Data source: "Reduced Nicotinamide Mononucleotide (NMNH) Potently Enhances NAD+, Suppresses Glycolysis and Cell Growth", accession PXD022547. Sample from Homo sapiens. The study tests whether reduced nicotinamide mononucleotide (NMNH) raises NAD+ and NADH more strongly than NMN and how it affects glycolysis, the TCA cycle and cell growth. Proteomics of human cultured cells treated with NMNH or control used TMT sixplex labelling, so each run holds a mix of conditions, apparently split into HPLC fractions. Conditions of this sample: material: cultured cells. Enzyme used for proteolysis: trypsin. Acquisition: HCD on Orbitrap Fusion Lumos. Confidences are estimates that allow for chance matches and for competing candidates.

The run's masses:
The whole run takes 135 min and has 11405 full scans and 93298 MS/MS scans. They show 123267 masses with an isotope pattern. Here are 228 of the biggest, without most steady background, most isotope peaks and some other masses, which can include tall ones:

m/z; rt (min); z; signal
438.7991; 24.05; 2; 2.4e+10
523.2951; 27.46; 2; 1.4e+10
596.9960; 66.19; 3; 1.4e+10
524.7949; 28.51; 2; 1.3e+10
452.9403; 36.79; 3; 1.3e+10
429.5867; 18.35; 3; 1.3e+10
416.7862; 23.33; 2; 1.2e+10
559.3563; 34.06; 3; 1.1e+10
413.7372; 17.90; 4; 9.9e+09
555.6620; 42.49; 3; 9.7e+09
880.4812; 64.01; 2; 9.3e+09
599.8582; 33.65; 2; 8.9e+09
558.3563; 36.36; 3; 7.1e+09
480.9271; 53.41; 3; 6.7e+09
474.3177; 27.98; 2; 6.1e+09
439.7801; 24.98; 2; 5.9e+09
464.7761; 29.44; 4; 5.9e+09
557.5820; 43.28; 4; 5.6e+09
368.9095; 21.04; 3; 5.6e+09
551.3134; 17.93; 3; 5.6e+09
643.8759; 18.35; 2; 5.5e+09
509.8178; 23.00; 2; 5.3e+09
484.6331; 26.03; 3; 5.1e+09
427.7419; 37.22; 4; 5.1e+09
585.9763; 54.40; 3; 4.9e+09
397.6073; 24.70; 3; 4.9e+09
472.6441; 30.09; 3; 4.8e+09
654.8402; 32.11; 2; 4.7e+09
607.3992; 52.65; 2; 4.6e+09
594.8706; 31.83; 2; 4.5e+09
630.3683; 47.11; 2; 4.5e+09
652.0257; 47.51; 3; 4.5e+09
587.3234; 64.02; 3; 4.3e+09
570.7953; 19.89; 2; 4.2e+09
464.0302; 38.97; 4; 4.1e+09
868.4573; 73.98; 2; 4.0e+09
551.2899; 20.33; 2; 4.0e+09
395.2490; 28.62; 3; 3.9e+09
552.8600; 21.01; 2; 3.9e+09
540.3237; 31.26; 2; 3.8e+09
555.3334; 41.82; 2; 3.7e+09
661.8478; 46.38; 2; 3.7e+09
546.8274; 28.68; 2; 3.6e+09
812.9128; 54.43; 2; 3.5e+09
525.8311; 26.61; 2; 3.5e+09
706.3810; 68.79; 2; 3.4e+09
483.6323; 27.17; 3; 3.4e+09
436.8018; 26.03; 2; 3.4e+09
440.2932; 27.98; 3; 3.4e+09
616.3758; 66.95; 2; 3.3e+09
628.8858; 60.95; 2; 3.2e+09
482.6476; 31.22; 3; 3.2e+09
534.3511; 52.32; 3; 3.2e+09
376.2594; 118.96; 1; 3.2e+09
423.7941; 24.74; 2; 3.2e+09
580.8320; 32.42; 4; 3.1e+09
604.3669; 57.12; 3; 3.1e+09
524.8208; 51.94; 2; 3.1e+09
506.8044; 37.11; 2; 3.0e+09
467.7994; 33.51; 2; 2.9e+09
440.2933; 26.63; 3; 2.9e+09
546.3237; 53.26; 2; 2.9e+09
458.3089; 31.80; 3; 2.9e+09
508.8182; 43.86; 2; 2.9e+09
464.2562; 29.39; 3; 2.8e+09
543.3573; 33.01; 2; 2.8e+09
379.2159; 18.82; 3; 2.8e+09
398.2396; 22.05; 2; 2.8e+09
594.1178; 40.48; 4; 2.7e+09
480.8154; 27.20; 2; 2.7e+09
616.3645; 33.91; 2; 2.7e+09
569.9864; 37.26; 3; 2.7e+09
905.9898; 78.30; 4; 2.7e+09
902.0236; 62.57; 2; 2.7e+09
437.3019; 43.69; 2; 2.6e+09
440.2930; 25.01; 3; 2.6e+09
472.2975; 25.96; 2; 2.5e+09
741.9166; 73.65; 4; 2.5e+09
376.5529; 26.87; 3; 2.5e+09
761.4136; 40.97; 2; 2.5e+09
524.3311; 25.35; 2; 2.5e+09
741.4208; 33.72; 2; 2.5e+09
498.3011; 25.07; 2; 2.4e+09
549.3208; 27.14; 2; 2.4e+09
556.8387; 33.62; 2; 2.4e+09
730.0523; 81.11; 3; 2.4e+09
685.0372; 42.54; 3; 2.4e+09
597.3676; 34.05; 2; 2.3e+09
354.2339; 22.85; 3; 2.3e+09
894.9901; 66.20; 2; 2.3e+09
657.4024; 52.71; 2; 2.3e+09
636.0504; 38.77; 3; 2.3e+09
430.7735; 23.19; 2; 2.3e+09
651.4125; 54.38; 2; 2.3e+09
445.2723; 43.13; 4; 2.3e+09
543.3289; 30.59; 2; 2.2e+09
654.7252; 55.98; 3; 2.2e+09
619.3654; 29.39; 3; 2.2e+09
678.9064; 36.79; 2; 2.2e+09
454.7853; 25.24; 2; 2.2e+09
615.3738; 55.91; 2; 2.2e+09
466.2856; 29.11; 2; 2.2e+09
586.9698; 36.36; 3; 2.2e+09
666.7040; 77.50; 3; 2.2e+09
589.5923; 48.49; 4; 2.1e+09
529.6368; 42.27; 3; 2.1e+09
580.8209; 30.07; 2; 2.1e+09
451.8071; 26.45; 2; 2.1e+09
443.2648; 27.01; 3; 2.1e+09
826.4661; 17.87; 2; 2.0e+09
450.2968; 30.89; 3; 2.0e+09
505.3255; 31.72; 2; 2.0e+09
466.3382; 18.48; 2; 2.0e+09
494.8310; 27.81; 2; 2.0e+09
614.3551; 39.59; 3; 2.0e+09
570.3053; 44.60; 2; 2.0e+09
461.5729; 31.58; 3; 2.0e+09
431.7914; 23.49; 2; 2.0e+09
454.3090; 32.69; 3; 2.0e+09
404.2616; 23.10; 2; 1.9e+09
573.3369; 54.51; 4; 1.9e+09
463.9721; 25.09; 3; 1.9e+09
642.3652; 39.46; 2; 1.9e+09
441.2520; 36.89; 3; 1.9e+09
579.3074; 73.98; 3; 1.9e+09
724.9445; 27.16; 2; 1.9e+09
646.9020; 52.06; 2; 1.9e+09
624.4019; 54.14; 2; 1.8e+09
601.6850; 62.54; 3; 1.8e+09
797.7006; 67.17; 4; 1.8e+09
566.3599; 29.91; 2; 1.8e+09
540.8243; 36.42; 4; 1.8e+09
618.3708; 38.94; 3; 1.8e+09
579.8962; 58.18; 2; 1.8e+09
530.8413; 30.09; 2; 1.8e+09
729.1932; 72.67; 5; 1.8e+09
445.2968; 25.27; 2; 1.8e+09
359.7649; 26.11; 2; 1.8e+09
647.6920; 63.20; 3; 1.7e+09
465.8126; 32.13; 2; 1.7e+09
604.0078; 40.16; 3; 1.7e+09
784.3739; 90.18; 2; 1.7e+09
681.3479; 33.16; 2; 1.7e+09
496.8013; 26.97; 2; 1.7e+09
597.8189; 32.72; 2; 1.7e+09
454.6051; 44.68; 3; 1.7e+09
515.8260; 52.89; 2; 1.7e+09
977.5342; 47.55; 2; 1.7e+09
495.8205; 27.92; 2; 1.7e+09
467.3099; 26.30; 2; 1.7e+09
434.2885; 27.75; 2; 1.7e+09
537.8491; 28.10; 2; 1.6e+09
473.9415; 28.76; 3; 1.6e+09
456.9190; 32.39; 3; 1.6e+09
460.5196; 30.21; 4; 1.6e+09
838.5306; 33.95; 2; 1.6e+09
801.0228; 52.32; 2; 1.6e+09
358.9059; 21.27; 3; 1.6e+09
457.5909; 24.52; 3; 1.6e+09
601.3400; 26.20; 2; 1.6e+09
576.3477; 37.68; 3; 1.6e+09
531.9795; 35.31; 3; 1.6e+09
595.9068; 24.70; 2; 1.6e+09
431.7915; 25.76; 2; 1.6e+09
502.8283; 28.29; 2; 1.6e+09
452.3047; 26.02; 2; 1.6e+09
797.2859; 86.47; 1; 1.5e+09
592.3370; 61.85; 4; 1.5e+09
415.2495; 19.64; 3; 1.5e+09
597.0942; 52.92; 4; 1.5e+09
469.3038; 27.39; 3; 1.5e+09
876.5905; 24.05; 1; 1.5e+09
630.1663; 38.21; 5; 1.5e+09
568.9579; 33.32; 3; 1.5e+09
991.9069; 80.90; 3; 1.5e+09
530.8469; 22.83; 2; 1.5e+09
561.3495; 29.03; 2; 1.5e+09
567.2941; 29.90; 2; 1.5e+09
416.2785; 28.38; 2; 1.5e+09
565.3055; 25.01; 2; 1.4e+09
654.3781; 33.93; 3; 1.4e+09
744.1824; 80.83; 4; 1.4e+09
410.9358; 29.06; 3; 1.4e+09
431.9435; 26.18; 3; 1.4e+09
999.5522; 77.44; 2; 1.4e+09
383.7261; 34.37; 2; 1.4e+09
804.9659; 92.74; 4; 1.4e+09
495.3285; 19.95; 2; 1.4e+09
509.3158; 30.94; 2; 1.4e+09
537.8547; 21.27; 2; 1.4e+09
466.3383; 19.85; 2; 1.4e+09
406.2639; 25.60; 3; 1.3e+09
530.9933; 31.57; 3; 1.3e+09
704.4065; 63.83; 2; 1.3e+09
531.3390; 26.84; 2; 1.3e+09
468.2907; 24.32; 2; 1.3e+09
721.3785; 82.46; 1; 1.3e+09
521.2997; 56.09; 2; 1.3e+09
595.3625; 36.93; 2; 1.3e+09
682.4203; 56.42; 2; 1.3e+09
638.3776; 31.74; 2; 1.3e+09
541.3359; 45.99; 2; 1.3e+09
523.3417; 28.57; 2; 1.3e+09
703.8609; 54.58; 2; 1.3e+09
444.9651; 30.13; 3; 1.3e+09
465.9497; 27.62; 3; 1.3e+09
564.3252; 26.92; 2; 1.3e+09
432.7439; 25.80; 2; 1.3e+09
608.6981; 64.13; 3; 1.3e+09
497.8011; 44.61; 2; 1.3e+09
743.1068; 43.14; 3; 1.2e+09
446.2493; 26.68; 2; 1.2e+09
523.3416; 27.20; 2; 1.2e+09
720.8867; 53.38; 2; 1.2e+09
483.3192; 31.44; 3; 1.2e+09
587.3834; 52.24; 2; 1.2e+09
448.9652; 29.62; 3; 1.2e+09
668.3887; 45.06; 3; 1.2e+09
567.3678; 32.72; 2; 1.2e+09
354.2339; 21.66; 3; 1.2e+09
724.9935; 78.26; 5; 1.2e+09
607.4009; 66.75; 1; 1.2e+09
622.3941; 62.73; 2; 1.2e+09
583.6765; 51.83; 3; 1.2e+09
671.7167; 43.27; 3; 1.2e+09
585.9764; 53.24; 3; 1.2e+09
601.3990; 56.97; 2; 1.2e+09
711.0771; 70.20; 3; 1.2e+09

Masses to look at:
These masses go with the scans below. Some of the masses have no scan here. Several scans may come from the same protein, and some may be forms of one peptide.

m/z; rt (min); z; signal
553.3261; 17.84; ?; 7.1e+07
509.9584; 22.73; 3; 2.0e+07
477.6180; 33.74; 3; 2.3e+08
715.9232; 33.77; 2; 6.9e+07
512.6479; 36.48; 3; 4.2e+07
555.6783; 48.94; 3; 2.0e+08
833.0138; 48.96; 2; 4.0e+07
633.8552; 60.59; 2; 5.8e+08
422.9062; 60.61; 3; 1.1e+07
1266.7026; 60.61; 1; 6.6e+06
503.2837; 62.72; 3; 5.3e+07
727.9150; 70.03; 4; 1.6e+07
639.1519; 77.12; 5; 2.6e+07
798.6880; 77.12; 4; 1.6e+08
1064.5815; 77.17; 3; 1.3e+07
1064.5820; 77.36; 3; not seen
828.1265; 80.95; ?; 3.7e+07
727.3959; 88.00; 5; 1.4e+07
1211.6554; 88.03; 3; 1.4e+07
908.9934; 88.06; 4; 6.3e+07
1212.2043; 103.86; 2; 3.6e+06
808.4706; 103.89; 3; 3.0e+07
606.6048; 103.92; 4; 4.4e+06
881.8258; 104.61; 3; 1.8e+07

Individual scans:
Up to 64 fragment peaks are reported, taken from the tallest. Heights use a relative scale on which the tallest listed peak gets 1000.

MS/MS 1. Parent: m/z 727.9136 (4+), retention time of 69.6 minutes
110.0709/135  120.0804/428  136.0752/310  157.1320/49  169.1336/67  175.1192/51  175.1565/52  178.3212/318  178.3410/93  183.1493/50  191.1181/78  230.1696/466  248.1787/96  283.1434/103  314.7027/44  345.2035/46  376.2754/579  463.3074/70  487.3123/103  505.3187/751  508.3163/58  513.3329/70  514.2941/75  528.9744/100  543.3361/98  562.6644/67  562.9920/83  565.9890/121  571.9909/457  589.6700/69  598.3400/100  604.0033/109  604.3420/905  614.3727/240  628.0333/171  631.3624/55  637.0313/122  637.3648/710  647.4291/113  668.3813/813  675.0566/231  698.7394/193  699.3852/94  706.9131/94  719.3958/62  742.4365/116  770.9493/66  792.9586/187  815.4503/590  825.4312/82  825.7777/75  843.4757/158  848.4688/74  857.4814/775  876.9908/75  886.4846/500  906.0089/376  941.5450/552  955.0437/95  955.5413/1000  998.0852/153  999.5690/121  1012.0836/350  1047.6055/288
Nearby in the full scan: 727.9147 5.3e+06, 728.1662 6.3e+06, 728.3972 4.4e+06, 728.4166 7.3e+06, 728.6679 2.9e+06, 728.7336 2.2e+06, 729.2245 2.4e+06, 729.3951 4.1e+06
Ranking:
- [TMT6plex]-RLETYYK[TMT6plex]ATEPVIAFYEK[TMT6plex] [99%]
Source protein: Adenylate kinase isoenzyme 1 (AK1, P00568)
Fragment ions:
120.0804 immonium F
136.0752 immonium Y
230.1696 cleaved tag
314.7027 b3++
376.2754 y1+
487.3123 y2-H2O+
505.3187 y2+
528.9744 b9+++
571.9909 b10+++
604.3420 b11+++
637.3648 b12+++
668.3813 y3+
675.0566 b13+++
698.7394 b14+++
706.9131 b7++
742.4365 b8++
792.9586 b9++
815.4503 y4+
848.4688 b10-H2O++
857.4814 b10++
886.4846 y5+
906.0089 b11++
955.5413 b12++
999.5690 y6+
1012.0836 b13++
1047.6055 b14++

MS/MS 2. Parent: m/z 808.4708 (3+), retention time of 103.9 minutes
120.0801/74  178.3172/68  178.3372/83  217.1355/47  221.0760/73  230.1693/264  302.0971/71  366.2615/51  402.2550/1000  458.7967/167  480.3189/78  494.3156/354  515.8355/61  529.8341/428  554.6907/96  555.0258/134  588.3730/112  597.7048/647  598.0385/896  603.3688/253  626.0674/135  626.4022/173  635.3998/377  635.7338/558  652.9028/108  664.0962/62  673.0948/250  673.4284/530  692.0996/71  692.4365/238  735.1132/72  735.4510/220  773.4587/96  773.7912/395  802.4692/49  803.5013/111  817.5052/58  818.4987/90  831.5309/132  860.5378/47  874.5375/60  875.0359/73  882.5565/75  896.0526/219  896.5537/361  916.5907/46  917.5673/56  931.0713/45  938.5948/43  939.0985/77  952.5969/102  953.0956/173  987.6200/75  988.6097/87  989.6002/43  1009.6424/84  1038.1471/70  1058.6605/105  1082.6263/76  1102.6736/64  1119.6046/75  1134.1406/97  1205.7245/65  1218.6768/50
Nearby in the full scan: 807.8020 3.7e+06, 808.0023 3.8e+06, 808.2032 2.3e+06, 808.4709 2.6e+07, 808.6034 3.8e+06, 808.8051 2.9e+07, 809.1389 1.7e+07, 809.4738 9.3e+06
Ranking:
- [TMT6plex]-K[TMT6plex]TDIAAFVK[TMT6plex]EILGEDS [99%]
Source protein: Dual specificity mitogen-activated protein kinase kinase 3 (MAP2K3, P46734)
Fragment ions:
120.0801 immonium F
221.0760 y2+
230.1693 cleaved tag
302.0971 GED internal
402.2550 b3++
458.7967 b4++
494.3156 b5++
529.8341 b6++
603.3688 b7++
652.9028 b8++
802.4692 p-H2O+++
803.5013 b3+
831.5309 b9++
896.0526 b10++
896.5537 b10++ 13C
916.5907 b4+
952.5969 b11++
953.0956 b11++ 13C
987.6200 b5+
1058.6605 b6+
1119.6046 y8+
1205.7245 b7+
1218.6768 y9+

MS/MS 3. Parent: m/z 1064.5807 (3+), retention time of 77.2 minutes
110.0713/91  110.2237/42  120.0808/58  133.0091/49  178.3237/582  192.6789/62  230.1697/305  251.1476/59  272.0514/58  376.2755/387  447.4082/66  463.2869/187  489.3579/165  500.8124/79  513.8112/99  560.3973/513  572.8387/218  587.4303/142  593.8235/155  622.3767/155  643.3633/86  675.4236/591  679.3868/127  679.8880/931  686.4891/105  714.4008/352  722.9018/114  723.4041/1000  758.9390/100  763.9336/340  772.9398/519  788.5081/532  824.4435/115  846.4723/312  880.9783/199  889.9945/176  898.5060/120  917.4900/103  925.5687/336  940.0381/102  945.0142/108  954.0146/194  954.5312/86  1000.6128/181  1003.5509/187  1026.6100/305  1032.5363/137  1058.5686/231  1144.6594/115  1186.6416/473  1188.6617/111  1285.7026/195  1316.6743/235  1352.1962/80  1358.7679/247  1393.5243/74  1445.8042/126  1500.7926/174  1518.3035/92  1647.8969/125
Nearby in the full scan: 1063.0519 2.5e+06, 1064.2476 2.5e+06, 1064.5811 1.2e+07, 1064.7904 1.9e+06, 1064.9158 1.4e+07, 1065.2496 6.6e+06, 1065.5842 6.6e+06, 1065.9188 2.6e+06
Ranking:
- [TMT6plex]-K[TMT6plex]VNAEGSVDSVFSQVC[Carbamidomethyl]THLDALK[TMT6plex] [99%]
Source protein: Adenylate kinase isoenzyme 1 (AK1, P00568)
Fragment ions:
110.0713 immonium H
120.0808 immonium F
230.1697 cleaved tag
376.2755 y1+
463.2869 y6++
489.3579 y2+
500.8124 b5++
513.8112 y7++
560.3973 y3+
572.8387 b7++
587.4303 b1+
593.8235 y8++
622.3767 b8++
643.3633 y9++
675.4236 y4+
679.8880 b9++
686.4891 b2+
714.4008 b10-H2O++
723.4041 b10++
763.9336 b11-H2O++
772.9398 b11++
788.5081 y5+
824.4435 y12++
846.4723 b12++
880.9783 b13-H2O++
889.9945 b13++
917.4900 y14++
925.5687 y6+
945.0142 b14-H2O++
954.0146 b14++
1000.6128 b5+
1003.5509 b15++
1026.6100 y7+
1058.5686 p-H2O+++
1144.6594 b7+
1186.6416 y8+
1285.7026 y9+
1316.6743 b20++
1352.1962 b21++
1358.7679 b9+
1445.8042 b10+
1500.7926 y11+
1647.8969 y12+

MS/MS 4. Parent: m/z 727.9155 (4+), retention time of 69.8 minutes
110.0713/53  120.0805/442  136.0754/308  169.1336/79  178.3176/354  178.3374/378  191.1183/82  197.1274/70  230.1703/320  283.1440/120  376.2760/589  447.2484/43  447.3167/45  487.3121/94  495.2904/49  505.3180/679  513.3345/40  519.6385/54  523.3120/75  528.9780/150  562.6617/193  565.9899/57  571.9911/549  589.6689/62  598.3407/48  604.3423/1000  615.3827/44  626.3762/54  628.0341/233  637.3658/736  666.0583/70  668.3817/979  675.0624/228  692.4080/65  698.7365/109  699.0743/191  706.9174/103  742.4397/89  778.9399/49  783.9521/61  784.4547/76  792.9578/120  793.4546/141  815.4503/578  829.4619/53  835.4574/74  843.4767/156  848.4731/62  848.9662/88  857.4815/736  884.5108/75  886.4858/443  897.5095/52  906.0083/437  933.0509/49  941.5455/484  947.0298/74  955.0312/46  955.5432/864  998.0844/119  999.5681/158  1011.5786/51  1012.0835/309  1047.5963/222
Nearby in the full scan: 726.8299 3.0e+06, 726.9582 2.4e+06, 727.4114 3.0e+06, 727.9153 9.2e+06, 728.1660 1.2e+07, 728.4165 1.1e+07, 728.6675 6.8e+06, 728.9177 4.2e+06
The same precursor as scan 1 and at about the same time. Recurring here: scan 1's b14++, b14+++, y1+, y2+, y3+, y4+, y5+ and y6+.
Ranking:
- [TMT6plex]-RLETYYK[TMT6plex]ATEPVIAFYEK[TMT6plex] [99%]
Source protein: Adenylate kinase isoenzyme 1 (AK1, P00568)
Fragment ions:
120.0805 immonium F
136.0754 immonium Y
169.1336 PV-CO internal
197.1274 PV internal
230.1703 cleaved tag
376.2760 y1+
487.3121 y2-H2O+
495.2904 b8+++
505.3180 y2+
528.9780 b9+++
571.9911 b10+++
604.3423 b11+++
637.3658 b12+++
668.3817 y3+
675.0624 b13+++
698.7365 b14+++
699.0743 b14+++ 13C
706.9174 b7++
742.4397 b8++
783.9521 b9-H2O++
784.4547 b9-NH3++
792.9578 b9++
793.4546 b9++ 13C
815.4503 y4+
848.4731 b10-H2O++
848.9662 b10-NH3++
857.4815 b10++
886.4858 y5+
906.0083 b11++
947.0298 b12-NH3++
955.5432 b12++
999.5681 y6+
1012.0835 b13++
1047.5963 b14++

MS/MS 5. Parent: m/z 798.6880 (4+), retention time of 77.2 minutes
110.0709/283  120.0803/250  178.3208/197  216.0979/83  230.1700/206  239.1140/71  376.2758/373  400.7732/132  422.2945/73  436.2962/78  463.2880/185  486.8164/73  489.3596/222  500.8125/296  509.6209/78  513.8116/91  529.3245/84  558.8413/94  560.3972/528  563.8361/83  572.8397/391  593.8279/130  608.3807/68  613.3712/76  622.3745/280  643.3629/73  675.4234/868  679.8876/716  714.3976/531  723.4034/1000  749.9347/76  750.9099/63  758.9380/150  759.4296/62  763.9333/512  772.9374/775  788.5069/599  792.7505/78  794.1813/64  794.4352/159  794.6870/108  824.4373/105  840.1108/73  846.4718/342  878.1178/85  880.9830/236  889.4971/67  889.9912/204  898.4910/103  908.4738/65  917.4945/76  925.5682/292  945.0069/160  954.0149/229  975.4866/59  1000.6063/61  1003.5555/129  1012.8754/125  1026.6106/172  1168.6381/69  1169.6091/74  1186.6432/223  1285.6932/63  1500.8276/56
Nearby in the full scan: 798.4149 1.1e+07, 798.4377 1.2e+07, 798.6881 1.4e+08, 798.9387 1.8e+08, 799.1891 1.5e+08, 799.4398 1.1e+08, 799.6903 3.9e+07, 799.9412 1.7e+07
The same neutral mass as scan 3, in a different charge state and at about the same time. The peaks in common include scan 3's y6++, y7+, y7++, y8+, y8++, y9++, y12++ and y14++.
Ranking:
- [TMT6plex]-K[TMT6plex]VNAEGSVDSVFSQVC[Carbamidomethyl]THLDALK[TMT6plex] [99%]
Source protein: Adenylate kinase isoenzyme 1 (AK1, P00568)
Fragment ions:
110.0709 immonium H
120.0803 immonium F
216.0979 SQ internal
230.1700 cleaved tag
239.1140 TH internal
376.2758 y1+
400.7732 b3++
436.2962 b4++
463.2880 y6++
489.3596 y2+
500.8125 b5++
513.8116 y7++
529.3245 b6++
560.3972 y3+
563.8361 b7-H2O++
572.8397 b7++
593.8279 y8++
613.3712 b8-H2O++
622.3745 b8++
643.3629 y9++
675.4234 y4+
679.8876 b9++
714.3976 b10-H2O++
723.4034 b10++
750.9099 y11++
763.9333 b11-H2O++
772.9374 b11++
788.5069 y5+
794.1813 p-H2O++++
794.4352 p-NH3++++
794.6870 p-NH3++++ 13C
824.4373 y12++
846.4718 b12++
878.1178 b20+++
880.9830 b13-H2O++
889.9912 b13++
917.4945 y14++
925.5682 y6+
945.0069 b14-H2O++
954.0149 b14++
1003.5555 b15++
1026.6106 y7+
1168.6381 y8-H2O+
1169.6091 y8-NH3+
1186.6432 y8+

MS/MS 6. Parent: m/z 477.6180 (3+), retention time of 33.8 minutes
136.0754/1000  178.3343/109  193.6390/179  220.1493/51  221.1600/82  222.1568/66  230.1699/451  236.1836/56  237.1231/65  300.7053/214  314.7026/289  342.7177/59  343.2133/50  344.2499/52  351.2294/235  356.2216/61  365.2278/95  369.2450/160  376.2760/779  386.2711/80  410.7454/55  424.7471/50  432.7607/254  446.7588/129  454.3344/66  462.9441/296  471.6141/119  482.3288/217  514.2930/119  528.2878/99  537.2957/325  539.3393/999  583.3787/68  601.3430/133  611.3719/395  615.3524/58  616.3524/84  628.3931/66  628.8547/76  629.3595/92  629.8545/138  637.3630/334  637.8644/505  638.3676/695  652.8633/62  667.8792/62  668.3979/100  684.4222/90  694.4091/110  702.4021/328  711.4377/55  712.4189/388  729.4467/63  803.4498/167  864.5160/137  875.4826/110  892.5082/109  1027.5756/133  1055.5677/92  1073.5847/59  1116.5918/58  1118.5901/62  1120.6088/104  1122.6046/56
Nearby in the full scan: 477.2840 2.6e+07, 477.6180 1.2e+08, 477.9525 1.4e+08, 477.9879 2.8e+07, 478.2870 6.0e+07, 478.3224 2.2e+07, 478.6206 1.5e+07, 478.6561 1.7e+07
Ranking:
- [TMT6plex]-RLETYYK[TMT6plex] [99%]
Source protein: Adenylate kinase isoenzyme 1 (AK1, P00568)
Fragment ions:
136.0754 immonium Y
193.6390 b1++
230.1699 cleaved tag
314.7026 b3++
356.2216 b4-H2O++
365.2278 b4++
376.2760 y1+
386.2711 b1+
446.7588 b5++
471.6141 p-H2O+++
482.3288 b2-NH3+
528.2878 b6++
539.3393 y2+
611.3719 b3-NH3+
628.3931 b3+
702.4021 y3+
711.4377 b4-H2O+
712.4189 b4-NH3+
729.4467 b4+
803.4498 y4+
864.5160 a5+
875.4826 b5-NH3+
892.5082 b5+
1027.5756 a6+
1055.5677 b6+

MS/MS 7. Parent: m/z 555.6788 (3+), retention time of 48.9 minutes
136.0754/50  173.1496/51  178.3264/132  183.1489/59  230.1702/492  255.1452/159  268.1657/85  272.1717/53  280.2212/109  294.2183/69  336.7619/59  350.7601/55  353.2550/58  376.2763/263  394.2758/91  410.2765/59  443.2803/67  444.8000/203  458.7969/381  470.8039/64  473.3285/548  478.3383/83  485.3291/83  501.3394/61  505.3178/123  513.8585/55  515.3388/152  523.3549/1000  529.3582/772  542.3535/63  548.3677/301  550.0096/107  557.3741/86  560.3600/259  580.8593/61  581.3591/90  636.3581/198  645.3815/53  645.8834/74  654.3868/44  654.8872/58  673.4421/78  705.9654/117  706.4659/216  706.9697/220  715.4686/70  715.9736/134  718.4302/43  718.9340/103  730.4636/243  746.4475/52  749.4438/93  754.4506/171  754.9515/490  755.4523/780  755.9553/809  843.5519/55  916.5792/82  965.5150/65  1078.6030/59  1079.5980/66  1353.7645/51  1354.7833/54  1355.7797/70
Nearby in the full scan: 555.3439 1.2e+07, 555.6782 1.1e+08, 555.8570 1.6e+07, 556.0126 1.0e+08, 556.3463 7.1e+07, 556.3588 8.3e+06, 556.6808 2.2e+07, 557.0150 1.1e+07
Ranking:
- [TMT6plex]-K[TMT6plex]LSEIMEK[TMT6plex] [99%]
Source protein: Adenylate kinase isoenzyme 1 (AK1, P00568)
Fragment ions:
230.1702 cleaved tag
294.2183 b1++
350.7601 b2++
376.2763 y1+
394.2758 b3++
458.7969 b4++
505.3178 y2+
515.3388 b5++
580.8593 b6++
636.3581 y3+
645.3815 b7++
645.8834 b7++ 13C
749.4438 y4+
916.5792 b4+
965.5150 y6+
1078.6030 y7+
1079.5980 y7+ 13C

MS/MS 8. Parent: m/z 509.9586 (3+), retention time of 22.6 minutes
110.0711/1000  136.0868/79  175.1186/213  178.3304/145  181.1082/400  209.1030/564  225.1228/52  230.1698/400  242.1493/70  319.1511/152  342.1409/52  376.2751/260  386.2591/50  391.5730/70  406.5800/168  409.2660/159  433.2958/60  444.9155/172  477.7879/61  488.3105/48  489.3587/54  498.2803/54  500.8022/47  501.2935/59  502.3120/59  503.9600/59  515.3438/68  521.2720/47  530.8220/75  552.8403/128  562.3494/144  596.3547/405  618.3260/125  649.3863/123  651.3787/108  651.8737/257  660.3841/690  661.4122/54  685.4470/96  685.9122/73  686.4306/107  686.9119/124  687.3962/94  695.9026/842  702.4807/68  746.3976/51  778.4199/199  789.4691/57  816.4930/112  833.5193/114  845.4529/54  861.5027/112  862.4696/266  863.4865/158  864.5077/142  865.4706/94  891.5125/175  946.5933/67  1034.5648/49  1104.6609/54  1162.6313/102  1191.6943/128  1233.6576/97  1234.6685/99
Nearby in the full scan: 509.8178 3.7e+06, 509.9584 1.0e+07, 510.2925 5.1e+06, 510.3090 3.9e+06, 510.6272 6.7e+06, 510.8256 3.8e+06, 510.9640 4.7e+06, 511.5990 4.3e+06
Ranking:
- HAQSGTIMAVK[TMT6plex]R [99%]
Source protein: Dual specificity mitogen-activated protein kinase kinase 3 (MAP2K3, P46734)
Fragment ions:
110.0711 immonium H
175.1186 y1+
181.1082 a2+
209.1030 b2+
230.1698 cleaved tag
319.1511 b3-H2O+
503.9600 p-H2O+++
515.3438 y2-NH3+
552.8403 y8++
596.3547 y9++
651.3787 y10-H2O++
651.8737 y10-NH3++
660.3841 y10++
685.4470 y4-NH3+
687.3962 y11-NH3++
695.9026 y11++
702.4807 y4+
816.4930 y5-NH3+
833.5193 y5+
946.5933 y6+
1104.6609 y8+
1191.6943 y9+

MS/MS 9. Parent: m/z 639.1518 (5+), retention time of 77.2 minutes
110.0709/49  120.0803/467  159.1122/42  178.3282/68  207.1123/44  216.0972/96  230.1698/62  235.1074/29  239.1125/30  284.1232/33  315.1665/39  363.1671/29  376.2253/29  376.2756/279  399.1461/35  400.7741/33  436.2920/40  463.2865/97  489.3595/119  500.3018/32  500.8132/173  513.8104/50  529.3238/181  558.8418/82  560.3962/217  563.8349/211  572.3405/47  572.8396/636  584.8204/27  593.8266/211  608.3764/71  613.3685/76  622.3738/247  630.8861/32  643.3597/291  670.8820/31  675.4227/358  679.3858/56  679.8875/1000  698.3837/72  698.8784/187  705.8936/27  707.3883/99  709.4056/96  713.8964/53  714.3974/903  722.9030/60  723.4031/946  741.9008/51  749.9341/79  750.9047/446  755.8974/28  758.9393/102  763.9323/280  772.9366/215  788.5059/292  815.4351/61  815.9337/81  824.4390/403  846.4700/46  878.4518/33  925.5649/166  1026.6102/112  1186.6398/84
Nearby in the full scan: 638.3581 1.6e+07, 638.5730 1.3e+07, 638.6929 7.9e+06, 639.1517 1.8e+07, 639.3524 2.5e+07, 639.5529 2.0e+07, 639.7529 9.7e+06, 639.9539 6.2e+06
Same neutral mass as scan 5, in a different charge state and at about the same time. The peaks in common include that scan's y6++, y7+, y7++, y8+, y8++, y9++, y11++ and y12++.
Ranking:
- [TMT6plex]-K[TMT6plex]VNAEGSVDSVFSQVC[Carbamidomethyl]THLDALK[TMT6plex] [99%]
Source protein: Adenylate kinase isoenzyme 1 (AK1, P00568)
Fragment ions:
110.0709 immonium H
120.0803 immonium F
207.1123 FS-CO internal
216.0972 SQ internal
230.1698 cleaved tag
235.1074 FS internal
239.1125 TH internal
315.1665 SQV internal
363.1671 FSQ internal
376.2756 y1+
399.1461 C[Carbamidomethyl]TH internal
400.7741 b3++
436.2920 b4++
463.2865 y6++
489.3595 y2+
500.8132 b5++
513.8104 y7++
529.3238 b6++
560.3962 y3+
563.8349 b7-H2O++
572.8396 b7++
584.8204 y8-H2O++
593.8266 y8++
613.3685 b8-H2O++
622.3738 b8++
643.3597 y9++
670.8820 b9-H2O++
675.4227 y4+
679.8875 b9++
698.3837 y10-H2O++
698.8784 y10-NH3++
707.3883 y10++
714.3974 b10-H2O++
723.4031 b10++
741.9008 y11-H2O++
750.9047 y11++
763.9323 b11-H2O++
772.9366 b11++
788.5059 y5+
815.4351 y12-H2O++
815.9337 y12-NH3++
824.4390 y12++
846.4700 b12++
925.5649 y6+
1026.6102 y7+
1186.6398 y8+

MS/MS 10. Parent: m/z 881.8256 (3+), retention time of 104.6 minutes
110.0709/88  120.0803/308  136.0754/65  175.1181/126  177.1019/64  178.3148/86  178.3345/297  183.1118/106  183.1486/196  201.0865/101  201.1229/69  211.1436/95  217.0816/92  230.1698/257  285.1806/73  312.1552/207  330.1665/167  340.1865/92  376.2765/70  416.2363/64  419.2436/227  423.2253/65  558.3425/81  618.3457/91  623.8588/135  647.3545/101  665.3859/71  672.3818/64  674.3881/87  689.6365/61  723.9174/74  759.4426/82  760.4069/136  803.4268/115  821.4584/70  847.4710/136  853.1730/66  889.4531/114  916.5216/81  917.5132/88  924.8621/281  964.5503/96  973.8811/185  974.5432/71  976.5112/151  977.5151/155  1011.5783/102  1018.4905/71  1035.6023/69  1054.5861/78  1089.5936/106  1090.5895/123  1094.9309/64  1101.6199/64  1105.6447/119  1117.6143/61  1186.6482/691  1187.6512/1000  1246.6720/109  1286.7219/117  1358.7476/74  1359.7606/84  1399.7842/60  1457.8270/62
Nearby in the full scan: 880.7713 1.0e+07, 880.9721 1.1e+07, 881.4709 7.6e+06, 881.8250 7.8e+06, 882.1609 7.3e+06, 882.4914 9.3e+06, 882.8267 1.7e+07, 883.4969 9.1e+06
Ranking:
- LSEIMEK[TMT6plex]GQLVPLETVLDMLR [99%]
Source protein: Adenylate kinase isoenzyme 1 (AK1, P00568)
Fragment ions:
175.1181 y1+
183.1118 b2-H2O+
201.1229 b2+
230.1698 cleaved tag
312.1552 b3-H2O+
330.1665 b3+
340.1865 PLE internal
419.2436 y3+
618.3457 MEK[TMT6plex] internal
647.3545 y5+
847.4710 y7+
976.5112 y8+
977.5151 y8+ 13C
1035.6023 y16++
1089.5936 y9+
1090.5895 y9+ 13C
1117.6143 b8+
1186.6482 y10+
1187.6512 y10+ 13C
1358.7476 b10+
1359.7606 b10+ 13C
1457.8270 b11+

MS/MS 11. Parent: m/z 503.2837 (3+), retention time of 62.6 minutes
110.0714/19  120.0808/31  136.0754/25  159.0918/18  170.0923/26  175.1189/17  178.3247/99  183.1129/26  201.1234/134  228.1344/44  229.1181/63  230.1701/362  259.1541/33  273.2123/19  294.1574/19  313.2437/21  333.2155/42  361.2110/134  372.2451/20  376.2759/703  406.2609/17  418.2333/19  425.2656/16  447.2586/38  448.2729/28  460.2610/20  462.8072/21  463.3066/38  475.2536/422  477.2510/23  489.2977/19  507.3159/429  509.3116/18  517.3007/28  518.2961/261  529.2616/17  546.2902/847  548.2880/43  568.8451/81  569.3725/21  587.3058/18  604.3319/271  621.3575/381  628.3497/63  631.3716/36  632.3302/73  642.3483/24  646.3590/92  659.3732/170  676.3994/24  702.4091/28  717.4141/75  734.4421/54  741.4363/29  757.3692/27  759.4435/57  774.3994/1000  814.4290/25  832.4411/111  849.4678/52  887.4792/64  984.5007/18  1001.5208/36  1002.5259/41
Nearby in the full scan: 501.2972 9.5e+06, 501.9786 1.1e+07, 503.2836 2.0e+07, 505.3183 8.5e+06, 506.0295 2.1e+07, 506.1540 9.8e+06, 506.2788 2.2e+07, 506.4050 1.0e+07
Ranking:
- [TMT6plex]-MNALDLNMK[TMT6plex] [99%]
Source protein: Heme oxygenase 2 (HMOX2, P30519)
Fragment ions:
201.1234 LD-CO internal
228.1344 LN internal
229.1181 LD internal
230.1701 cleaved tag
333.2155 a1+
361.2110 b1+
376.2759 y1+
447.2586 a2+
475.2536 b2+
507.3159 y2+
517.3007 y7++
518.2961 a3+
529.2616 b3-NH3+
546.2902 b3+
604.3319 y3-NH3+
621.3575 y3+
642.3483 b4-NH3+
659.3732 b4+
717.4141 y4-NH3+
734.4421 y4+
757.3692 b5-NH3+
774.3994 b5+
832.4411 y5-NH3+
849.4678 y5+
887.4792 b6+
984.5007 b7-NH3+
1001.5208 b7+
1002.5259 b7+ 13C

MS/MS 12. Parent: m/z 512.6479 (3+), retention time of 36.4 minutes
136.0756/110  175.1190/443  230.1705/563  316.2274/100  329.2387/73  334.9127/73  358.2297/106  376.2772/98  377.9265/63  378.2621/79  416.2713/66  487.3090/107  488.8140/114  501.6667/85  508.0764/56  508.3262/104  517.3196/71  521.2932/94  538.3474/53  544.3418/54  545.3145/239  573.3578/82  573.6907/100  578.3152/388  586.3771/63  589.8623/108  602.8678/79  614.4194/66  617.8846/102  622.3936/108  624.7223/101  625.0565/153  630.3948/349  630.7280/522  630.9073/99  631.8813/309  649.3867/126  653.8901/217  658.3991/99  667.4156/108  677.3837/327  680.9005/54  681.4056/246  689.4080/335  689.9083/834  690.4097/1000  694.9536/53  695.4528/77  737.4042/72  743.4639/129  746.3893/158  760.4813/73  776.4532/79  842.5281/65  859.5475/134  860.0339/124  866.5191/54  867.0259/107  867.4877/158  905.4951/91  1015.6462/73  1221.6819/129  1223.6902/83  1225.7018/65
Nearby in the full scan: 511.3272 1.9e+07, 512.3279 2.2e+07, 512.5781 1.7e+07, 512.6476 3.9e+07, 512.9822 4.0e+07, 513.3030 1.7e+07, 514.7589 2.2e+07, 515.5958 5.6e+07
Ranking:
- [TMT6plex]-GAYGVVEK[TMT6plex]VR [99%]
Source protein: Dual specificity mitogen-activated protein kinase kinase 3 (MAP2K3, P46734)
Fragment ions:
136.0756 immonium Y
175.1190 y1+
230.1705 cleaved tag
316.2274 y3++
358.2297 b2+
508.3262 y7++
521.2932 b3+
578.3152 b4+
586.3771 VEK[TMT6plex] internal
589.8623 y8++
614.4194 y3-NH3+
631.8813 b8++
649.3867 a5+
677.3837 b5+
743.4639 y4-NH3+
776.4532 b6+
842.5281 y5-NH3+
905.4951 b7+
1015.6462 y7+

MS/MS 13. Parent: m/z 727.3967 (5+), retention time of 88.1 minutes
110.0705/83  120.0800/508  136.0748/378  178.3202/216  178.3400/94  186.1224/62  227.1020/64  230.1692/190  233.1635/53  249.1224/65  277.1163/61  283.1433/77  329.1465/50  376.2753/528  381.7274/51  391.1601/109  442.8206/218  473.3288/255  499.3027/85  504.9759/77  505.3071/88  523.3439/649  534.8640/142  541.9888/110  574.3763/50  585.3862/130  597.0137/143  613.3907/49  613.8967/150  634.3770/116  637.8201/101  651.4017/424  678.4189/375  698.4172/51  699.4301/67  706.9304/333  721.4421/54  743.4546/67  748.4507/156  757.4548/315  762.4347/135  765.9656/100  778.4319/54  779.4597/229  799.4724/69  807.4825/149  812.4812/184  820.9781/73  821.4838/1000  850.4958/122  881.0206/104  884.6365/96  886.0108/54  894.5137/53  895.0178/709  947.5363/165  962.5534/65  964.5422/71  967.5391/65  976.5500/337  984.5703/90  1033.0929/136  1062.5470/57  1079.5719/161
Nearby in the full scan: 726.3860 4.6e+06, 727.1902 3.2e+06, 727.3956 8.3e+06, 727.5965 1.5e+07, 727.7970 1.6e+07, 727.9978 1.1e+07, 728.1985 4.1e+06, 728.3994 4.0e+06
Ranking:
- [TMT6plex]-ALK[TMT6plex]LPSTGEGTQFYLFENVDNAQQFK[TMT6plex] [99%]
Source protein: Heme oxygenase 2 (HMOX2, P30519)
Fragment ions:
120.0800 immonium F
136.0748 immonium Y
230.1692 cleaved tag
249.1224 FE-CO internal
277.1163 FE internal
329.1465 NVD internal
376.2753 y1+
391.1601 FEN internal
442.8206 b4++
523.3439 y2+
534.8640 b6++
585.3862 b7++
613.8967 b8++
634.3770 y3-NH3+
651.4017 y3+
678.4189 b9++
698.4172 b10-NH3++
706.9304 b10++
748.4507 b11-H2O++
757.4548 b11++
762.4347 y4-NH3+
779.4597 y4+
812.4812 b12-H2O++
821.4838 b12++
850.4958 y5+
884.6365 b4+
886.0108 b13-H2O++
895.0178 b13++
964.5422 y6+
967.5391 b14-H2O++
976.5500 b14++
1033.0929 b15++
1062.5470 y7-NH3+
1079.5719 y7+

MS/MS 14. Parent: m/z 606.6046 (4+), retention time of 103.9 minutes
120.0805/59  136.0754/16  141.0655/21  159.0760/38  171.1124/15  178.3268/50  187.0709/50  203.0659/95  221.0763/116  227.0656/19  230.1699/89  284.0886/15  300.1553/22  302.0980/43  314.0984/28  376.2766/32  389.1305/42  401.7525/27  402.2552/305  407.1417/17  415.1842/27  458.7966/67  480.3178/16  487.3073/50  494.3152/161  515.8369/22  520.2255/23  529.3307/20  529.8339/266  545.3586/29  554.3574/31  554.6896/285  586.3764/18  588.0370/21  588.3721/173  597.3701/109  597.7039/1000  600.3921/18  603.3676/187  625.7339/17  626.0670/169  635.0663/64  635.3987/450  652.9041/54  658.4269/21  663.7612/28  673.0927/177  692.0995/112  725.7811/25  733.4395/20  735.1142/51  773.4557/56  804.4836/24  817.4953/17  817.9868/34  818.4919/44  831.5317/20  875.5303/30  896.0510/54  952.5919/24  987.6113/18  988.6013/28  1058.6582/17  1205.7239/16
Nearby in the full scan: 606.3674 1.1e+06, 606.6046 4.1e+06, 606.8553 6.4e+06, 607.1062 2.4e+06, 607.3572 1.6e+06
The same neutral mass as scan 2, at another charge and at about the same time. The peaks in common include that scan's b6++, b7+, b7++, b8++, b9++, b10++, b11++ and y2+.
Ranking:
- [TMT6plex]-K[TMT6plex]TDIAAFVK[TMT6plex]EILGEDS [99%]
Source protein: Dual specificity mitogen-activated protein kinase kinase 3 (MAP2K3, P46734)
Fragment ions:
120.0805 immonium F
159.0760 GE-CO internal
171.1124 LG internal
187.0709 GE internal
203.0659 y2-H2O+
221.0763 y2+
230.1699 cleaved tag
284.0886 GED-H2O internal
300.1553 DIA internal
302.0980 GED internal
389.1305 y4-H2O+
402.2552 b3++
407.1417 y4+
415.1842 LGED internal
458.7966 b4++
487.3073 K[TMT6plex]E internal
494.3152 b5++
520.2255 y5+
529.8339 b6++
554.6896 b9+++
586.3764 VK[TMT6plex]E internal
597.7039 b10+++
600.3921 K[TMT6plex]EI internal
603.3676 b7++
635.3987 b11+++
652.9041 b8++
673.0927 b12+++
692.0995 b13+++
733.4395 FVK[TMT6plex]E internal
735.1142 b14+++
773.4557 b15+++
831.5317 b9++
896.0510 b10++
952.5919 b11++
1058.6582 b6+
1205.7239 b7+

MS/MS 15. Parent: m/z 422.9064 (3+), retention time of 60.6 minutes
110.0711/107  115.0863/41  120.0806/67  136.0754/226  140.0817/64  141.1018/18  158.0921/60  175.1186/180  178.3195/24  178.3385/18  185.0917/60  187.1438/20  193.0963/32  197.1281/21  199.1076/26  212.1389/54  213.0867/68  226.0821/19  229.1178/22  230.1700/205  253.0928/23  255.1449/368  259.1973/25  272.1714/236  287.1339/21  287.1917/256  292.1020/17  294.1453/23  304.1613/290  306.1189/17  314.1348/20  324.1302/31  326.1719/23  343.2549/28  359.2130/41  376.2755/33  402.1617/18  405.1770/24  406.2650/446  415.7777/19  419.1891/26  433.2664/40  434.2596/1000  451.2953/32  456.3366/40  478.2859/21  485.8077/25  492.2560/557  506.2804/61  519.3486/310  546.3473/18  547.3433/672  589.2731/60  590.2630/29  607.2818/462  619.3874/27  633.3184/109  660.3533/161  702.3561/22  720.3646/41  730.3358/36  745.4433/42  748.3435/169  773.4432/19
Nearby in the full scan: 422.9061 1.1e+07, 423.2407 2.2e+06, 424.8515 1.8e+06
Ranking:
- [TMT6plex]-GFLIDGYPR [99%]
Source protein: Adenylate kinase isoenzyme 1 (AK1, P00568) (or a close relative)
Fragment ions:
120.0806 immonium F
136.0754 immonium Y
158.0921 y1-NH3+
175.1186 y1+
229.1178 ID internal
230.1700 cleaved tag
255.1449 y2-NH3+
259.1973 a1+
272.1714 y2+
287.1917 b1+
406.2650 a2+
434.2596 b2+
492.2560 y4+
519.3486 a3+
547.3433 b3+
589.2731 y5-H2O+
607.2818 y5+
702.3561 y6-H2O+
720.3646 y6+

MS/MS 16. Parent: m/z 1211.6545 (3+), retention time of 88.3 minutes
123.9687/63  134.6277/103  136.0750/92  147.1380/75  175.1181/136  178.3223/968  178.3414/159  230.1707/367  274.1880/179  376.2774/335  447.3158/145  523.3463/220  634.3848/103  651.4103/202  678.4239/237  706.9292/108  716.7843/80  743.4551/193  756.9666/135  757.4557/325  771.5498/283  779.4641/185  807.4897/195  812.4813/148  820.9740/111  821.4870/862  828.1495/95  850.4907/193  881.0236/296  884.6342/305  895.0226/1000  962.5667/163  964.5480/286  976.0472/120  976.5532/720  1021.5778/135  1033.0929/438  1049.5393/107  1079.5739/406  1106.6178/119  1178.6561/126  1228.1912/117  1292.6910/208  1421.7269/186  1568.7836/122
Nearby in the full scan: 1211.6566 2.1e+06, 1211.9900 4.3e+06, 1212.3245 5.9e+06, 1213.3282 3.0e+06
The same neutral mass as scan 13, at another charge and at about the same time. Recurring here: scan 13's b15++, y1+, y2+, y3+, y4+, y5+, y6+ and y7+.
Ranking:
- [TMT6plex]-ALK[TMT6plex]LPSTGEGTQFYLFENVDNAQQFK[TMT6plex] [99%]
Source protein: Heme oxygenase 2 (HMOX2, P30519)
Fragment ions:
136.0750 immonium Y
230.1707 cleaved tag
376.2774 y1+
523.3463 y2+
634.3848 y3-NH3+
651.4103 y3+
678.4239 b9++
706.9292 b10++
757.4557 b11++
771.5498 b3+
779.4641 y4+
812.4813 b12-H2O++
821.4870 b12++
850.4907 y5+
884.6342 b4+
895.0226 b13++
964.5480 y6+
976.5532 b14++
1033.0929 b15++
1079.5739 y7+
1106.6178 b16++
1178.6561 y8+
1228.1912 b18++
1292.6910 y9+
1421.7269 y10+
1568.7836 y11+

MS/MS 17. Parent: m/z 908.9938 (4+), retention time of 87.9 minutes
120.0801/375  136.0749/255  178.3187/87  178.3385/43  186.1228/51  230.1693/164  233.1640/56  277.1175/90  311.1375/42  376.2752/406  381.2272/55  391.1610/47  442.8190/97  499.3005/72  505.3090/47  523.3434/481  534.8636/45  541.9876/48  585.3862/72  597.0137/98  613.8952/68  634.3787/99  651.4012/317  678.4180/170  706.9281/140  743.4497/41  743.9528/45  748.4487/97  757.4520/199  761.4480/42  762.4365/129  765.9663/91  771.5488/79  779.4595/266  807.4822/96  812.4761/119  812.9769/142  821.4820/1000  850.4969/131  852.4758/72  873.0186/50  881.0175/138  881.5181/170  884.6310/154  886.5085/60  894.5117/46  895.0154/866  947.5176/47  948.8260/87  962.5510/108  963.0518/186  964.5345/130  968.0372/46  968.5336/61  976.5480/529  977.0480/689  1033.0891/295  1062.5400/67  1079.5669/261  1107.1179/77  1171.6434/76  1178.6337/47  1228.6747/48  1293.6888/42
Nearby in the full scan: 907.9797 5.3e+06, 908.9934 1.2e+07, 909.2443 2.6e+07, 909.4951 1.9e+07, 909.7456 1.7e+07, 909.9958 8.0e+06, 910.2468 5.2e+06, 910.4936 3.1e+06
Same neutral mass as scan 13, at another charge and at about the same time. Shared peaks include scan 13's b15++, y1+, y2+, y3+, y4+, y5+, y6+ and y7+.
Ranking:
- [TMT6plex]-ALK[TMT6plex]LPSTGEGTQFYLFENVDNAQQFK[TMT6plex] [99%]
Source protein: Heme oxygenase 2 (HMOX2, P30519)
Fragment ions:
120.0801 immonium F
136.0749 immonium Y
230.1693 cleaved tag
277.1175 FE internal
311.1375 FY internal
376.2752 y1+
391.1610 FEN internal
442.8190 b4++
523.3434 y2+
534.8636 b6++
585.3862 b7++
613.8952 b8++
634.3787 y3-NH3+
651.4012 y3+
678.4180 b9++
706.9281 b10++
748.4487 b11-H2O++
757.4520 b11++
761.4480 y4-H2O+
762.4365 y4-NH3+
771.5488 b3+
779.4595 y4+
812.4761 b12-H2O++
812.9769 b12-H2O++ 13C
821.4820 b12++
850.4969 y5+
884.6310 b4+
886.5085 b13-NH3++
895.0154 b13++
947.5176 y6-NH3+
964.5345 y6+
968.0372 b14-NH3++
968.5336 b14-NH3++ 13C
976.5480 b14++
977.0480 b14++ 13C
1033.0891 b15++
1062.5400 y7-NH3+
1079.5669 y7+
1178.6337 y8+

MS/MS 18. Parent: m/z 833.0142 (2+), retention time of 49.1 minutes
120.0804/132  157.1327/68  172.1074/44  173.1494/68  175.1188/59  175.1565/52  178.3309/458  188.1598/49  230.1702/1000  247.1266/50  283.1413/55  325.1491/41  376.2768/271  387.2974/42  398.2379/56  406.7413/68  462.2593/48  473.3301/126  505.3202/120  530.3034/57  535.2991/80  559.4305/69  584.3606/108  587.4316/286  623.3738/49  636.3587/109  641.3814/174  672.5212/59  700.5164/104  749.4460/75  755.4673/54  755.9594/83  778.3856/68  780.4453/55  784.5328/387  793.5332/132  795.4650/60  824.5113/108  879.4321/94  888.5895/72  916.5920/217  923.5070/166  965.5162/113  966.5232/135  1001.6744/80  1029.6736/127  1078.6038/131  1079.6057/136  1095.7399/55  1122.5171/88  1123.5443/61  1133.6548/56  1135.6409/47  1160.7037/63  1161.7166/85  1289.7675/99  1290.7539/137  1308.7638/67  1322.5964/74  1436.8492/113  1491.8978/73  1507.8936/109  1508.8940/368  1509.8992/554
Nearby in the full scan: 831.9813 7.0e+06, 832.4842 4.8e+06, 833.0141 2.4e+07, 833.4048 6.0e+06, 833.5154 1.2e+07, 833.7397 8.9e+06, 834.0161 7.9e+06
The same neutral mass as scan 7, in a different charge state and at about the same time. The peaks in common include that scan's b4+, y1+, y2+, y3+, y4+, y6+ and y7+.
Ranking:
- [TMT6plex]-K[TMT6plex]LSEIMEK[TMT6plex] [99%]
Source protein: Adenylate kinase isoenzyme 1 (AK1, P00568)
Fragment ions:
230.1702 cleaved tag
376.2768 y1+
505.3202 y2+
559.4305 a1+
587.4316 b1+
636.3587 y3+
672.5212 a2+
700.5164 b2+
749.4460 y4+
824.5113 p-NH3++
888.5895 a4+
916.5920 b4+
965.5162 y6+
966.5232 y6+ 13C
1001.6744 a5+
1029.6736 b5+
1078.6038 y7+
1079.6057 y7+ 13C
1160.7037 b6+
1161.7166 b6+ 13C
1289.7675 b7+

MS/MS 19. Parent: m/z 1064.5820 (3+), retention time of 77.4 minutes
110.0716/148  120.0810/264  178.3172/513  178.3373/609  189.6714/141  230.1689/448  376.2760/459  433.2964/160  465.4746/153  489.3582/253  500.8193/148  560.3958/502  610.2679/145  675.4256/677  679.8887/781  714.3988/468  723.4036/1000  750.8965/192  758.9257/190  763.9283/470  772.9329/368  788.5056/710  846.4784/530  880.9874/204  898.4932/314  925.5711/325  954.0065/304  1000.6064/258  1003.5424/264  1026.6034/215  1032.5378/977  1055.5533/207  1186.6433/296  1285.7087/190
The same neutral mass as scan 5, at another charge and at about the same time. Recurring here: scan 5's y2+, y3+, y4+, y5+, y6+, y7+, y8+ and y11++.
Ranking:
- [TMT6plex]-K[TMT6plex]VNAEGSVDSVFSQVC[Carbamidomethyl]THLDALK[TMT6plex] [99%]
Source protein: Adenylate kinase isoenzyme 1 (AK1, P00568)
Fragment ions:
110.0716 immonium H
120.0810 immonium F
230.1689 cleaved tag
376.2760 y1+
489.3582 y2+
500.8193 b5++
560.3958 y3+
675.4256 y4+
679.8887 b9++
714.3988 b10-H2O++
723.4036 b10++
750.8965 y11++
763.9283 b11-H2O++
772.9329 b11++
788.5056 y5+
846.4784 b12++
880.9874 b13-H2O++
925.5711 y6+
954.0065 b14++
1000.6064 b5+
1003.5424 b15++
1026.6034 y7+
1186.6433 y8+
1285.7087 y9+

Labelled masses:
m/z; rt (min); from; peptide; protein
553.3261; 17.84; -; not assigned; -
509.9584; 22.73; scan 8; HAQSGTIMAVK[TMT6plex]R; MAP2K3
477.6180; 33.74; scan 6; [TMT6plex]-RLETYYK[TMT6plex]; AK1
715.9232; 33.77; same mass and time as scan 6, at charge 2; [TMT6plex]-RLETYYK[TMT6plex]; AK1
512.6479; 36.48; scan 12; [TMT6plex]-GAYGVVEK[TMT6plex]VR; MAP2K3
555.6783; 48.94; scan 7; [TMT6plex]-K[TMT6plex]LSEIMEK[TMT6plex]; AK1
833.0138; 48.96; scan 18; [TMT6plex]-K[TMT6plex]LSEIMEK[TMT6plex]; AK1
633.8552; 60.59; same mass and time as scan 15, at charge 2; [TMT6plex]-GFLIDGYPR; AK1 (or a close relative)
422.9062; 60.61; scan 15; [TMT6plex]-GFLIDGYPR; AK1 (or a close relative)
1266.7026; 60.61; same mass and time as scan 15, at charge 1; [TMT6plex]-GFLIDGYPR; AK1 (or a close relative)
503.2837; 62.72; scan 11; [TMT6plex]-MNALDLNMK[TMT6plex]; HMOX2
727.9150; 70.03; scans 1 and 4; [TMT6plex]-RLETYYK[TMT6plex]ATEPVIAFYEK[TMT6plex]; AK1
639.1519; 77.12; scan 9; [TMT6plex]-K[TMT6plex]VNAEGSVDSVFSQVC[Carbamidomethyl]THLDALK[TMT6plex]; AK1
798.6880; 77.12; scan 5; [TMT6plex]-K[TMT6plex]VNAEGSVDSVFSQVC[Carbamidomethyl]THLDALK[TMT6plex]; AK1
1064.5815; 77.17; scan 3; [TMT6plex]-K[TMT6plex]VNAEGSVDSVFSQVC[Carbamidomethyl]THLDALK[TMT6plex]; AK1
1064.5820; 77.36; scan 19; [TMT6plex]-K[TMT6plex]VNAEGSVDSVFSQVC[Carbamidomethyl]THLDALK[TMT6plex]; AK1
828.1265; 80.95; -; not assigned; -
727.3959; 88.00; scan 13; [TMT6plex]-ALK[TMT6plex]LPSTGEGTQFYLFENVDNAQQFK[TMT6plex]; HMOX2
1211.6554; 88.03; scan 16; [TMT6plex]-ALK[TMT6plex]LPSTGEGTQFYLFENVDNAQQFK[TMT6plex]; HMOX2
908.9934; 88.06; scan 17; [TMT6plex]-ALK[TMT6plex]LPSTGEGTQFYLFENVDNAQQFK[TMT6plex]; HMOX2
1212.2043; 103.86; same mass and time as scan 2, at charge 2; [TMT6plex]-K[TMT6plex]TDIAAFVK[TMT6plex]EILGEDS; MAP2K3
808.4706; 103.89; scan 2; [TMT6plex]-K[TMT6plex]TDIAAFVK[TMT6plex]EILGEDS; MAP2K3
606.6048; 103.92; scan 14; [TMT6plex]-K[TMT6plex]TDIAAFVK[TMT6plex]EILGEDS; MAP2K3
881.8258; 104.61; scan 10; LSEIMEK[TMT6plex]GQLVPLETVLDMLR; AK1

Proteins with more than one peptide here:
- Scans 1, 3, 4, 5, 6, 7, 9, 10, 15, 18 and 19: 6 peptides of Adenylate kinase isoenzyme 1 (AK1, P00568). These scans cover residues 56-77, 89-97, 149-166 and 172-194 of its 194 residues. 1 of the peptides could also come from a close relative.
- Scans 2, 8, 12 and 14: 3 peptides of Dual specificity mitogen-activated protein kinase kinase 3 (MAP2K3, P46734). These scans cover residues 73-94 and 332-347 of its 347 residues.
- Scans 11, 13, 16 and 17: 2 peptides of Heme oxygenase 2 (HMOX2, P30519). These scans cover residues 174-199 and 206-214 of its 316 residues.